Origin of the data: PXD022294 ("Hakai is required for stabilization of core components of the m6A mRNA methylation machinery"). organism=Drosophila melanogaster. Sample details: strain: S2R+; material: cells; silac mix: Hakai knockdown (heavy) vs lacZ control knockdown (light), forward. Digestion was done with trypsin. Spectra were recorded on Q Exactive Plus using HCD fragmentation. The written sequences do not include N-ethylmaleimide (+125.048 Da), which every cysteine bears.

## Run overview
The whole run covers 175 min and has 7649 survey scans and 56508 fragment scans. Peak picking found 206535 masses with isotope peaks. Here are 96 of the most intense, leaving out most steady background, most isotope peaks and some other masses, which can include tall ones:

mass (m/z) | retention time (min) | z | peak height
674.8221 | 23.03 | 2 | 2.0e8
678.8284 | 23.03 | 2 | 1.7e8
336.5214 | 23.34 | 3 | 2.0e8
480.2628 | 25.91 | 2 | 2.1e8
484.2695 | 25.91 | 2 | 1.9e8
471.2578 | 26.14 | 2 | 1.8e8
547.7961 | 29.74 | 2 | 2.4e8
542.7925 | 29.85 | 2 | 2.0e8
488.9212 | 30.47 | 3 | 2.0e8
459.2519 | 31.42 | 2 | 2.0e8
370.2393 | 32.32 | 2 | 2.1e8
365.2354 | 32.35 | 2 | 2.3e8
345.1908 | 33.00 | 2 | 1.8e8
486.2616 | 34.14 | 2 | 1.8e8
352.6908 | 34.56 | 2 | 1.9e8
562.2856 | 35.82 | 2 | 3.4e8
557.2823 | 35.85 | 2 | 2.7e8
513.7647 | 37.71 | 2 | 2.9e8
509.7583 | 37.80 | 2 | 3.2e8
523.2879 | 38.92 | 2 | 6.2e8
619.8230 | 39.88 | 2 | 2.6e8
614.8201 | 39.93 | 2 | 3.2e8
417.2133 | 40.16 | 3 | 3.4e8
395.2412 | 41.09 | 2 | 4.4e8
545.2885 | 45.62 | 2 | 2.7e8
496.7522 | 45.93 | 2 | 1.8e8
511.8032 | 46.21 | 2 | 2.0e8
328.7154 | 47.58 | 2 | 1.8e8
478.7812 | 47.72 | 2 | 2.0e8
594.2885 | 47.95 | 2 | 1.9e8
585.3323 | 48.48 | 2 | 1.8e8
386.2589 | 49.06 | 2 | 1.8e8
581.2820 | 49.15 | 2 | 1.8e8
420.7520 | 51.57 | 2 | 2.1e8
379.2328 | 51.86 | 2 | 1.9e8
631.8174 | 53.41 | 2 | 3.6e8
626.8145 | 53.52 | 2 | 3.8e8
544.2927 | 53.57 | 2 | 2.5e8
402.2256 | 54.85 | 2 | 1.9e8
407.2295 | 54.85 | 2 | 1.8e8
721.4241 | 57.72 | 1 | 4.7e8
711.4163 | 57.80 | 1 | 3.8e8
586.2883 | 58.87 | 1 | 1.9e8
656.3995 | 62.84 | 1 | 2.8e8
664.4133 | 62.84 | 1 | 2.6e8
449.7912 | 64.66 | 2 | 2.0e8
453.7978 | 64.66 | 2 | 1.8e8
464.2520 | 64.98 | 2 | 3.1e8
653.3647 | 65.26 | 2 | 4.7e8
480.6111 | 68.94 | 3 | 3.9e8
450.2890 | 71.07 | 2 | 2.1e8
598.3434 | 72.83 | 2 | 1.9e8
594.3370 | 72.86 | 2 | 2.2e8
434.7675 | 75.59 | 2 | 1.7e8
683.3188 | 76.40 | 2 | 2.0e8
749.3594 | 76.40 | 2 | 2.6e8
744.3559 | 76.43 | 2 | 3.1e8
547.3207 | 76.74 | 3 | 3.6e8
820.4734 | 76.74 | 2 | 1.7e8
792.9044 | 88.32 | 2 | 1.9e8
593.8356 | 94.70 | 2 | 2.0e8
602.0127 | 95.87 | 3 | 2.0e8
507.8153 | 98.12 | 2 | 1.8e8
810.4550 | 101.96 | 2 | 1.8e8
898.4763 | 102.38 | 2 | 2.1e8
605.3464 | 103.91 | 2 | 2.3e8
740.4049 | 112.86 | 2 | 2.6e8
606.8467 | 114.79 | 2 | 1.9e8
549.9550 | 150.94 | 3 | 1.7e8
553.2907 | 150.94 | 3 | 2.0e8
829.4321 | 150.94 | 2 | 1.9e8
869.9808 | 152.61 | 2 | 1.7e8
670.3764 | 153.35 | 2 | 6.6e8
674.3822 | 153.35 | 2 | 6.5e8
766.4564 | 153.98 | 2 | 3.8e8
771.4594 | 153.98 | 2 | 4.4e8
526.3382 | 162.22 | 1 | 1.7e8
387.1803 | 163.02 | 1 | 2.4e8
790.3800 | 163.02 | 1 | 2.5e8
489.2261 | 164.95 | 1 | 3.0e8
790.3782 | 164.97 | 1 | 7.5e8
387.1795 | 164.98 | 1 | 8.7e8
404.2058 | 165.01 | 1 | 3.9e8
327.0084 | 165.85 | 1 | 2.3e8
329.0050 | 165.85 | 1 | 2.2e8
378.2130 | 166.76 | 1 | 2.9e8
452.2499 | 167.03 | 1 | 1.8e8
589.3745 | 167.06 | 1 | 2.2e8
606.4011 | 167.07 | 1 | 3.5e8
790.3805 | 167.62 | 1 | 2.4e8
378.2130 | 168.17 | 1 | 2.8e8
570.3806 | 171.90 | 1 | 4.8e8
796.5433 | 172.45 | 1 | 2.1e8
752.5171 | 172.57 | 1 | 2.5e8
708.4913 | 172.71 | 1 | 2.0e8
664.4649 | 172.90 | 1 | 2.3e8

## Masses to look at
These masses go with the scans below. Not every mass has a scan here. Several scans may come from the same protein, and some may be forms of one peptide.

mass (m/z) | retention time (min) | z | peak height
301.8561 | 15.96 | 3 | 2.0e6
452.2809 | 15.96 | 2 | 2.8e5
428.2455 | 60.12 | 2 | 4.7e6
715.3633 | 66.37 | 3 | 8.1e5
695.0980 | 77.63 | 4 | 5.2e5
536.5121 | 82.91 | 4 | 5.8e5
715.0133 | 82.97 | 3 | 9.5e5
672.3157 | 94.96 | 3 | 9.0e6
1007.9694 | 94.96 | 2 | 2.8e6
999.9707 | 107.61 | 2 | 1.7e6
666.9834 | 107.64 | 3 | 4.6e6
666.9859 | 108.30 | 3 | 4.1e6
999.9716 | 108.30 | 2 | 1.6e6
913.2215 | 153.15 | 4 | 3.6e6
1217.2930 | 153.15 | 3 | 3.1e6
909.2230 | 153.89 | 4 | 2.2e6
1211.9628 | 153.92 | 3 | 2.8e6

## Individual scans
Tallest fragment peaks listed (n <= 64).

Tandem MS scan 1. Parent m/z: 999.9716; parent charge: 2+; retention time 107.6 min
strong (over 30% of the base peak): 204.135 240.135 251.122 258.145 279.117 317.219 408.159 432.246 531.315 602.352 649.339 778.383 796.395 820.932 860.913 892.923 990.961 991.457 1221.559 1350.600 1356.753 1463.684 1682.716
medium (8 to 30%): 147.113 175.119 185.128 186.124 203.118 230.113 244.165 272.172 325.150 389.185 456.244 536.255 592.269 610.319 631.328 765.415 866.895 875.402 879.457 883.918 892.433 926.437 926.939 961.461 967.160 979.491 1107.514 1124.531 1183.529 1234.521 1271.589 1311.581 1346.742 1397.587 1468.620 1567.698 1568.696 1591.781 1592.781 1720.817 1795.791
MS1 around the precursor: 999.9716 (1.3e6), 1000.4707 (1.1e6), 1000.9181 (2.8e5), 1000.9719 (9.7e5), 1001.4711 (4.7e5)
Candidate: FMEKLENCNYAVDLGK, confident, 99%
Source protein: Fimbrin (Fim, O61604)
Fragment ions: 147.113: y1; 186.124: y2-H2O; 204.135: y2; 240.135: int. EK-H2O; 251.122: a2; 258.145: int. EK; 279.117: b2; 317.219: y3; 389.185: int. MEK; 408.159: b3; 432.246: y4; 531.315: y5; 536.255: b4; 602.352: y6; 631.328: b5-H2O; 649.339: b5; 765.415: y7; 778.383: b6; 796.395: y13++; 860.913: y14++; 875.402: b7-NH3; 879.457: y8; 892.433: b7; 926.437: y15++; 926.939: y15++ isotope; 990.961: precursor-H2O++; 991.457: precursor-NH3++; 1107.514: y9; 1221.559: y10; 1234.521: b9; 1350.600: y11; 1397.587: b10; 1463.684: y12; 1468.620: b11; 1567.698: b12; 1568.696: b12 isotope; 1591.781: y13; 1592.781: y13 isotope; 1682.716: b13; 1720.817: y14; 1795.791: b14

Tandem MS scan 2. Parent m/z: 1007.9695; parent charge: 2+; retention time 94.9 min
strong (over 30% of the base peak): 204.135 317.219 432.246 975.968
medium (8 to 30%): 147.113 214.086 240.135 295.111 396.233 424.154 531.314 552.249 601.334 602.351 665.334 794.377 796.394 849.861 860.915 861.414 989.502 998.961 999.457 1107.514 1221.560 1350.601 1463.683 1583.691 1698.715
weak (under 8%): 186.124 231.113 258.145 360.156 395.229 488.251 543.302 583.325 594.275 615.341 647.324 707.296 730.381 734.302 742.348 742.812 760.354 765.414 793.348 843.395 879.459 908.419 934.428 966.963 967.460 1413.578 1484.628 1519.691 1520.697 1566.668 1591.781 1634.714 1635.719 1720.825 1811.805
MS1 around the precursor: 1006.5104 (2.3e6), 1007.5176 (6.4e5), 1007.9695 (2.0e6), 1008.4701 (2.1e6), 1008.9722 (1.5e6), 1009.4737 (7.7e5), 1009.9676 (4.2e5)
Compared with scan 1, the neutral mass is about 16.00 Da heavier. Shared peaks include that scan's y9, y10, y11, y12, y13, y13++, y14 and y14++. Shifted by that mass: that scan's b2 to 295.111, b3 to 424.154, b4 to 552.249, b5 to 665.334, b6 to 794.377.
Candidate: FM(ox)EKLENCNYAVDLGK, confident, 99%
Source protein: Fimbrin (Fim, O61604)
Fragment ions: 147.113: y1; 186.124: y2-H2O; 204.135: y2; 231.113: b2-CH4SO; 240.135: int. EK-H2O; 258.145: int. EK; 295.111: b2; 317.219: y3; 360.156: b3-CH4SO; 424.154: b3; 432.246: y4; 488.251: b4-CH4SO; 531.314: y5; 552.249: b4; 601.334: b5-CH4SO; 602.351: y6; 647.324: b5-H2O; 665.334: b5; 707.296: b10++; 730.381: b6-CH4SO; 734.302: b11-NH3++; 742.812: b11++; 765.414: y7; 794.377: b6; 796.394: y13++; 849.861: b13++; 860.915: y14++; 861.414: y14++ isotope; 879.459: y8; 908.419: b7; 934.428: y15++; 975.968: precursor-CH4SO++; 998.961: precursor-H2O++; 999.457: precursor-NH3++; 1107.514: y9; 1221.560: y10; 1350.601: y11; 1413.578: b10; 1463.683: y12; 1484.628: b11; 1519.691: b12-CH4SO; 1520.697: b12-CH4SO isotope; 1566.668: b12-NH3; 1583.691: b12; 1591.781: y13; 1634.714: b13-CH4SO; 1635.719: b13-CH4SO isotope; 1698.715: b13; 1720.825: y14; 1811.805: b14

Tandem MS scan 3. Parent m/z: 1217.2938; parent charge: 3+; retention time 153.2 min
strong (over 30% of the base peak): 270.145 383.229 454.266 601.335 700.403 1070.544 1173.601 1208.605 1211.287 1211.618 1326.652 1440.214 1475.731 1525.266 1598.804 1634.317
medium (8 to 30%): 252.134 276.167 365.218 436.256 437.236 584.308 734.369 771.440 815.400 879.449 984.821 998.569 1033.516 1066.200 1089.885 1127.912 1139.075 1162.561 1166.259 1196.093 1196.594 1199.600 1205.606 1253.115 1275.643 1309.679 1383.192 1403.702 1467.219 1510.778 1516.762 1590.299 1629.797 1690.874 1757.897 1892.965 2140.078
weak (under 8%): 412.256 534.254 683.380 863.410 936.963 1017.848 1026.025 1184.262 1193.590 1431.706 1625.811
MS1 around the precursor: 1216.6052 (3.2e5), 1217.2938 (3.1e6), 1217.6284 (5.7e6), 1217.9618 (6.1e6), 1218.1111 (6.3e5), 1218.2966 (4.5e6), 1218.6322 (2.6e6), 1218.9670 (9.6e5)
Candidate: (ac)-LNLAFVANLFNNHPGLDKPEQIEGLESIEETR, possible, 50%
Source protein: Fimbrin (Fim, O61604), if the peptide is right
Fragment ions: 252.134: b2-H2O; 270.145: b2; 276.167: y2; 365.218: b3-H2O; 383.229: b3; 436.256: b4-H2O; 437.236: b4-NH3; 454.266: b4; 534.254: y4; 584.308: b5-NH3; 601.335: b5; 683.380: b6-NH3; 700.403: b6; 734.369: y6; 771.440: b7; 815.400: y14++; 863.410: y7; 879.449: y15++; 936.963: y16++; 998.569: b9; 1033.516: y9; 1070.544: y19++; 1089.885: y29+++; 1139.075: y20++; 1162.561: y10; 1196.093: y21++; 1196.594: y21++ isotope; 1211.287: precursor-H2O+++; 1211.618: precursor-NH3+++; 1253.115: y22++; 1275.643: y11; 1326.652: y23++; 1383.192: y24++; 1403.702: y12; 1431.706: y25-NH3++; 1440.214: y25++; 1467.219: y26-NH3++; 1475.731: y26++; 1510.778: b13; 1516.762: y27-NH3++; 1525.266: y27++; 1590.299: y28-NH3++; 1598.804: y28++; 1625.811: y29-NH3++; 1629.797: y14; 1634.317: y29++; 1690.874: y30++; 1757.897: y15; 1892.965: b17; 2140.078: y19

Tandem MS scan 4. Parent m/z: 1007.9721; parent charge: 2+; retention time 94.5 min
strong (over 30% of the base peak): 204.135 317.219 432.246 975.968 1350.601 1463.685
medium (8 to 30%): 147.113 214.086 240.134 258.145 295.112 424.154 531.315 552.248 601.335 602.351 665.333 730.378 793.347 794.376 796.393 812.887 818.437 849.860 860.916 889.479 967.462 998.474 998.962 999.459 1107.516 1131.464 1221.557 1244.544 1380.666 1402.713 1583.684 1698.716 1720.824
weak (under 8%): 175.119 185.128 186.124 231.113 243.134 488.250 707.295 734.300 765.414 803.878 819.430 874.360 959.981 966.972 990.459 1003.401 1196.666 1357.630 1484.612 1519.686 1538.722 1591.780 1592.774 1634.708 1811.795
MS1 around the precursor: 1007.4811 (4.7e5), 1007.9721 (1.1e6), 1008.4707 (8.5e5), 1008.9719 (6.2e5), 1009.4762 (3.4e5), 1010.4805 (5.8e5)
Same precursor as scan 2 and at about the same time. The peaks in common include scan 2's y9, y10, y11, y12, y13, y13++, y14 and y14++.
Candidate: FM(ox)EKLENCNYAVDLGK, confident, 99%
Source protein: Fimbrin (Fim, O61604)
Fragment ions: 147.113: y1; 186.124: y2-H2O; 204.135: y2; 231.113: b2-CH4SO; 240.134: int. EK-H2O; 243.134: int. LE; 258.145: int. EK; 295.112: b2; 317.219: y3; 424.154: b3; 432.246: y4; 488.250: b4-CH4SO; 531.315: y5; 552.248: b4; 601.335: b5-CH4SO; 602.351: y6; 665.333: b5; 707.295: b10++; 730.378: b6-CH4SO; 734.300: b11-NH3++; 765.414: y7; 794.376: b6; 796.393: y13++; 849.860: b13++; 860.916: y14++; 975.968: precursor-CH4SO++; 998.962: precursor-H2O++; 999.459: precursor-NH3++; 1107.516: y9; 1221.557: y10; 1350.601: y11; 1463.685: y12; 1484.612: b11; 1519.686: b12-CH4SO; 1583.684: b12; 1591.780: y13; 1592.774: y13 isotope; 1634.708: b13-CH4SO; 1698.716: b13; 1720.824: y14; 1811.795: b14

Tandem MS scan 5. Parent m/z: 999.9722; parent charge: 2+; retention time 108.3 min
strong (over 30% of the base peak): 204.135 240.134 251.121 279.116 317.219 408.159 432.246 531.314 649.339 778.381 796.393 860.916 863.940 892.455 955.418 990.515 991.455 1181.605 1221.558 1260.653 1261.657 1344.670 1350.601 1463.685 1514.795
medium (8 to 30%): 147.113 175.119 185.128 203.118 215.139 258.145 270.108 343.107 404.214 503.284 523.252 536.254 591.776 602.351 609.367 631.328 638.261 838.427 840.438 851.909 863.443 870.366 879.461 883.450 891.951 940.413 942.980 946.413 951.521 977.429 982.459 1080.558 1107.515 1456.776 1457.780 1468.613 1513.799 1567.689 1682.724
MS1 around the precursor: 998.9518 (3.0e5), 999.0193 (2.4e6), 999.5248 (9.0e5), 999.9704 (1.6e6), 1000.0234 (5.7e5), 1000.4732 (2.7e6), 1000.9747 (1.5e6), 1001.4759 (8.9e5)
The same precursor as scan 1. Recurring here: that scan's y6, y8, y9, y10, y11, y12, y13++ and y14++.
Candidate: FMEKLENCNYAVDLGK, confident, 99%
Source protein: Fimbrin (Fim, O61604)
Fragment ions: 147.113: y1; 204.135: y2; 240.134: int. EK-H2O; 251.121: a2; 258.145: int. EK; 279.116: b2; 317.219: y3; 343.107: int. NC; 408.159: b3; 432.246: y4; 531.314: y5; 536.254: b4; 602.351: y6; 631.328: b5-H2O; 649.339: b5; 778.381: b6; 796.393: y13++; 851.909: y14-H2O++; 860.916: y14++; 879.461: y8; 991.455: precursor-NH3++; 1107.515: y9; 1221.558: y10; 1350.601: y11; 1463.685: y12; 1468.613: b11; 1567.689: b12; 1682.724: b13

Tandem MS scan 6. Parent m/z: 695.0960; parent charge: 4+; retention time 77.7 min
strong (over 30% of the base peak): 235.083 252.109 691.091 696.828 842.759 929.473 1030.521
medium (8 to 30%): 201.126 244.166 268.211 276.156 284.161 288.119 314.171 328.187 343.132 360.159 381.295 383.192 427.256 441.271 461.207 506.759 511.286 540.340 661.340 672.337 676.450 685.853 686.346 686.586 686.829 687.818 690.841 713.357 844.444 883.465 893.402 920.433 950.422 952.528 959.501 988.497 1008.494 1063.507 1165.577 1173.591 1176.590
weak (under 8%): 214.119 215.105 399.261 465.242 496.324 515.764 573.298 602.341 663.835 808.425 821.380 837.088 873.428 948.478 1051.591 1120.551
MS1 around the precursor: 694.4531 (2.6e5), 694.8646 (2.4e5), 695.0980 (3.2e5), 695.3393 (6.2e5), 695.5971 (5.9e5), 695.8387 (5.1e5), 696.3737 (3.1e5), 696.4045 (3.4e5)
Candidate: NHPGLDKPEQIEGLESIEETREEK, probable, 85%
Source protein: Fimbrin (Fim, O61604)
Fragment ions: 235.083: b2-NH3; 252.109: b2; 276.156: y2; 383.192: int. PGLD; 511.286: int. PGLDK; 690.841: precursor-NH3++++; 691.091: precursor-NH3++++ isotope; 842.759: y22+++; 920.433: y7; 929.473: b17++; 1008.494: y17++; 1120.551: y9

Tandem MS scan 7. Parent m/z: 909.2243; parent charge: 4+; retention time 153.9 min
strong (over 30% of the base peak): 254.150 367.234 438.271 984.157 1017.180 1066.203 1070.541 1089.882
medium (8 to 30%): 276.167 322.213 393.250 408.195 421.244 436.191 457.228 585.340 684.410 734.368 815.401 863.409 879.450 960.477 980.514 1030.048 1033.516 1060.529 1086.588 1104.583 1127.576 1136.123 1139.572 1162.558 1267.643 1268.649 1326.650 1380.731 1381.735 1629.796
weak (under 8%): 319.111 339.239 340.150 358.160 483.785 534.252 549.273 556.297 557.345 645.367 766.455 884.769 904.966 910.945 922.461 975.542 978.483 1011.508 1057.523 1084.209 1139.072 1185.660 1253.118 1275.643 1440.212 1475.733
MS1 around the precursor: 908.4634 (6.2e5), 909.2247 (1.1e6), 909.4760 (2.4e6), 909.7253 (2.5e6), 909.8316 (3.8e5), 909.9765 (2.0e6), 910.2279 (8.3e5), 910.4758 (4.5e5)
Candidate: (+26)-LNLAFVANLFNNHPGLDKPEQIEGLESIEETR, probable, 90%
Source protein: Fimbrin (Fim, O61604)
Fragment ions: 254.150: b2; 276.167: y2; 339.239: a3; 367.234: b3; 421.244: b4-NH3; 438.271: b4; 534.252: y4; 557.345: a5; 585.340: b5; 684.410: b6; 734.368: y6; 815.401: y14++; 863.409: y7; 879.450: y15++; 884.769: y23+++; 904.966: precursor-NH3++++; 922.461: y24+++; 960.477: y25+++; 984.157: y26+++; 1017.180: y27+++; 1033.516: y9; 1066.203: y28+++; 1070.541: y19++; 1089.882: y29+++; 1127.576: y30+++; 1139.072: y20++; 1139.572: y20++ isotope; 1162.558: y10; 1253.118: y22++; 1275.643: y11; 1326.650: y23++; 1440.212: y25++; 1475.733: y26++; 1629.796: y14

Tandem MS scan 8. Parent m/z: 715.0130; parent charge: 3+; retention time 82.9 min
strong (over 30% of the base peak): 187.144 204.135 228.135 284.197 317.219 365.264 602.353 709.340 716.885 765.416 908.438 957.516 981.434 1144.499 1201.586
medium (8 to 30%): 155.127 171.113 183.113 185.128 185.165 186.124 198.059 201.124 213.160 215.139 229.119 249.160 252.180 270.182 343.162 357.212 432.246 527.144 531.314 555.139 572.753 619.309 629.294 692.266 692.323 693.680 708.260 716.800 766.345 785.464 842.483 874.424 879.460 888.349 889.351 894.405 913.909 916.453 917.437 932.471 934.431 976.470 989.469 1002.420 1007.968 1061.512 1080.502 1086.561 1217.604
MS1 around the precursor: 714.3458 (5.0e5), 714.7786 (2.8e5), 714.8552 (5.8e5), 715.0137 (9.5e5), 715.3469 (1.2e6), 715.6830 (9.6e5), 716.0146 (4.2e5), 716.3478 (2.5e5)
Compared with scan 4, the neutral mass is about 128.09 Da heavier. The peaks in common include scan 4's y2, y3, y4, y5, y6 and y7. Moved by the same mass, divided by the ion's charge: that scan's b13++ to 913.909 (b14++ here).
Candidate: KFM(ox)EKLENCNYAVDLGK, confident, 99%
Source protein: Fimbrin (Fim, O61604)
Fragment ions: 186.124: y2-H2O; 204.135: y2; 317.219: y3; 432.246: y4; 531.314: y5; 602.353: y6; 693.680: precursor-CH4SO+++; 709.340: precursor-NH3+++; 765.416: y7; 879.460: y8; 913.909: b14++; 934.431: y15++; 1007.968: y16++

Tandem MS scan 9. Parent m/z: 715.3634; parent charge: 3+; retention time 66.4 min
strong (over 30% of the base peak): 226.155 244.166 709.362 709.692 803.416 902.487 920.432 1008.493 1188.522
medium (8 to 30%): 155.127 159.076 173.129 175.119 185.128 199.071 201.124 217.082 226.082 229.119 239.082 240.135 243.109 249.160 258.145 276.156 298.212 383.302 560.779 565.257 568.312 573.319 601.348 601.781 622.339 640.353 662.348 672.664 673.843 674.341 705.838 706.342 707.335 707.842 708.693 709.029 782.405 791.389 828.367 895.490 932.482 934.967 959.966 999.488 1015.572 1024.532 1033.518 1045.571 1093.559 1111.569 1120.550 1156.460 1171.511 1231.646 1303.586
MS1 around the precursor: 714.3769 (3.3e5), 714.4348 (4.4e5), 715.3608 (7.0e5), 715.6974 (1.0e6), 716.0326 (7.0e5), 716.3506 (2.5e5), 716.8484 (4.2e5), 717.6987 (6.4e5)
Relative to scan 6, the neutral mass is about 633.29 Da lighter. The peaks in common include that scan's y2, y7, y9 and y17++.
Candidate: KPEQIEGLESIEETREEK, confident, 99%
Source protein: Fimbrin (Fim, O61604)
Fragment ions: 226.155: b2; 258.145: y2-H2O; 276.156: y2; 560.779: y9++; 662.348: y5; 672.664: y17+++; 709.362: precursor-H2O+++; 709.692: precursor-NH3+++; 782.405: b7; 791.389: y6; 895.490: b8; 920.432: y7; 934.967: b16++; 959.966: y16++; 999.488: b17++; 1008.493: y17++; 1024.532: b9; 1033.518: y8; 1093.559: b10-H2O; 1111.569: b10; 1120.550: y9

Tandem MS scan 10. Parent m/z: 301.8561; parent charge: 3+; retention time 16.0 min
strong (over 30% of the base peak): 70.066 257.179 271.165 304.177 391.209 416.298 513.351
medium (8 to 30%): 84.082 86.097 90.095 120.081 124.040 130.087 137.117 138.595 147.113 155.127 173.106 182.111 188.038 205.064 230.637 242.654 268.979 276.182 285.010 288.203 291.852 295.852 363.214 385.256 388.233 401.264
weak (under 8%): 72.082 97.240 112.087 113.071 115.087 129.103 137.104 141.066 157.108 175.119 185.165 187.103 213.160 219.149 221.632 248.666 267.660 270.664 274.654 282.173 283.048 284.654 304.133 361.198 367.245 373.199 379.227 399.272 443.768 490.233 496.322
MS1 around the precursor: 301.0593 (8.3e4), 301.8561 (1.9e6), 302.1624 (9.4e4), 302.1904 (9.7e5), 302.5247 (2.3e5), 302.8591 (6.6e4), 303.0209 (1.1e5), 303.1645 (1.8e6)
Candidate: RFSPLRK, probable, 95%
Source protein: Fimbrin (Fim, O61604)
Fragment ions: 70.066: immonium P; 84.082: immonium K-NH3; 86.097: immonium L/I; 112.087: immonium R-NH3; 120.081: immonium F; 129.103: y1-H2O; 130.087: y1-NH3; 147.113: y1; 187.103: b3-H2O++; 248.666: y4-NH3++; 257.179: y4++; 276.182: a2; 295.852: precursor-H2O+++; 304.177: b2; 363.214: a3; 367.245: int. PLR; 373.199: b3-H2O; 379.227: b6++; 391.209: b3; 399.272: y3-NH3; 416.298: y3; 496.322: y4-NH3; 513.351: y4

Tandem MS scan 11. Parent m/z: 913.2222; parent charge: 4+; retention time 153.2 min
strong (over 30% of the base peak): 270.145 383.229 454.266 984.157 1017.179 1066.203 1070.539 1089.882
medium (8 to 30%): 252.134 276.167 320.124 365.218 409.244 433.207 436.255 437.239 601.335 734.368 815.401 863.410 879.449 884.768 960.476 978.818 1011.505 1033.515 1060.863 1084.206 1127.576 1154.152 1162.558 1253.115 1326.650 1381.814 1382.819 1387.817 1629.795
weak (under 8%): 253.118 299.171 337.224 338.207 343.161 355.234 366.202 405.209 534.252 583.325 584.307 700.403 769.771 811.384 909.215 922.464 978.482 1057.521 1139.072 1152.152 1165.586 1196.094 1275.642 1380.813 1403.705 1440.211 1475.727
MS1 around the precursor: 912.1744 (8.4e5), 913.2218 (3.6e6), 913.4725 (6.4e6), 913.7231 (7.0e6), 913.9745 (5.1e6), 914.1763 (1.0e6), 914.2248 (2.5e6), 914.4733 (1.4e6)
Candidate: (ac)-LNLAFVANLFNNHPGLDKPEQIEGLESIEETR, unlikely, 35%
Source protein: Fimbrin (Fim, O61604), if the peptide is right
Fragment ions: 252.134: b2-H2O; 253.118: b2-NH3; 270.145: b2; 276.167: y2; 299.171: int. NLA; 355.234: a3; 365.218: b3-H2O; 366.202: b3-NH3; 383.229: b3; 405.209: y3; 436.255: b4-H2O; 437.239: b4-NH3; 454.266: b4; 534.252: y4; 583.325: b5-H2O; 584.307: b5-NH3; 601.335: b5; 700.403: b6; 734.368: y6; 815.401: y14++; 863.410: y7; 879.449: y15++; 884.768: y23+++; 922.464: y24+++; 960.476: y25+++; 984.157: y26+++; 1017.179: y27+++; 1033.515: y9; 1066.203: y28+++; 1070.539: y19++; 1089.882: y29+++; 1127.576: y30+++; 1139.072: y20++; 1162.558: y10; 1165.586: y31+++; 1196.094: y21++; 1253.115: y22++; 1275.642: y11; 1326.650: y23++; 1403.705: y12; 1440.211: y25++; 1475.727: y26++; 1629.795: y14

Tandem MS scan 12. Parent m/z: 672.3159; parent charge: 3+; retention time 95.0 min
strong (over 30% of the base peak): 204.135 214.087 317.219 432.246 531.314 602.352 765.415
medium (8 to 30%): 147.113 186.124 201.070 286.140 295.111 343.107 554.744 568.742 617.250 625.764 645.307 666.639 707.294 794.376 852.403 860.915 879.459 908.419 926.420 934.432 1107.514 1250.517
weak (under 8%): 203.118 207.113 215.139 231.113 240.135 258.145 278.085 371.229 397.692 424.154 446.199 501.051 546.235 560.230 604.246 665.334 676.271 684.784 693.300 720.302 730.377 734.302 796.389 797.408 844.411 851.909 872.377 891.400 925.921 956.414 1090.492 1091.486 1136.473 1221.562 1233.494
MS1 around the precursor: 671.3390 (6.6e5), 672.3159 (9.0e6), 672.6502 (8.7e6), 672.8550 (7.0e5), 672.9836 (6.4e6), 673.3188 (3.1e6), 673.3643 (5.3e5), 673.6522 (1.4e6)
The same neutral mass as scan 2, in a different charge state and at about the same time. The peaks in common include scan 2's y6, y7, y8, y9, y10, y13++, y14++ and y15++.
Candidate: FM(ox)EKLENCNYAVDLGK, confident, 99%
Source protein: Fimbrin (Fim, O61604)
Fragment ions: 147.113: y1; 186.124: y2-H2O; 204.135: y2; 231.113: b2-CH4SO; 240.135: int. EK-H2O; 258.145: int. EK; 286.140: int. AVD; 295.111: b2; 317.219: y3; 343.107: int. NC; 371.229: int. EKL; 397.692: b6++; 424.154: b3; 432.246: y4; 446.199: b7-NH3++; 531.314: y5; 560.230: b8-NH3++; 568.742: b8++; 602.352: y6; 617.250: b9-NH3++; 625.764: b9++; 665.334: b5; 666.639: precursor-NH3+++; 707.294: b10++; 730.377: b6-CH4SO; 734.302: b11-NH3++; 765.415: y7; 794.376: b6; 796.389: y13++; 851.909: y14-H2O++; 852.403: y14-NH3++; 860.915: y14++; 879.459: y8; 891.400: b7-NH3; 908.419: b7; 934.432: y15++; 1090.492: y9-NH3; 1091.486: y9-NH3 isotope; 1107.514: y9; 1136.473: b8; 1221.562: y10; 1233.494: b9-NH3; 1250.517: b9

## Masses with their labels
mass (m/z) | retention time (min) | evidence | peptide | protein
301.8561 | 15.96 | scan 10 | RFSPLRK | Fim
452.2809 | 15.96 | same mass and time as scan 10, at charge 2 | RFSPLRK | Fim
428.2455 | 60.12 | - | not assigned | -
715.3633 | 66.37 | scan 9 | KPEQIEGLESIEETREEK | Fim
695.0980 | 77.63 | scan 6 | NHPGLDKPEQIEGLESIEETREEK | Fim
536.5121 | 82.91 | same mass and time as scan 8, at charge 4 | KFM(ox)EKLENCNYAVDLGK | Fim
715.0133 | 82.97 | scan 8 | KFM(ox)EKLENCNYAVDLGK | Fim
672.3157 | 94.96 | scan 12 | FM(ox)EKLENCNYAVDLGK | Fim
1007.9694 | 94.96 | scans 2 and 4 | FM(ox)EKLENCNYAVDLGK | Fim
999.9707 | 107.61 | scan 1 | FMEKLENCNYAVDLGK | Fim
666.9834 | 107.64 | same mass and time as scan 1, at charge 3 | FMEKLENCNYAVDLGK | Fim
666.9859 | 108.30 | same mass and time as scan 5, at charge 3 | FMEKLENCNYAVDLGK | Fim
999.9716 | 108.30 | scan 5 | FMEKLENCNYAVDLGK | Fim
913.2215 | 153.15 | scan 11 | (ac)-LNLAFVANLFNNHPGLDKPEQIEGLESIEETR (only a guess) | Fim, if the peptide is right
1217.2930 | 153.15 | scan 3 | (ac)-LNLAFVANLFNNHPGLDKPEQIEGLESIEETR (only a guess) | Fim, if the peptide is right
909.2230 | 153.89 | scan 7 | (+26)-LNLAFVANLFNNHPGLDKPEQIEGLESIEETR | Fim
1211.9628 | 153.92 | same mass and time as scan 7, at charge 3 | (+26)-LNLAFVANLFNNHPGLDKPEQIEGLESIEETR | Fim

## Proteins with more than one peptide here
- Scans 1, 2, 4, 5, 6, 7, 8, 9, 10 and 12: 6 peptides of Fimbrin (Fim, O61604). These scans cover residues 361-395 and 443-465 of its 640 residues. Scans 3 and 11 may belong here too.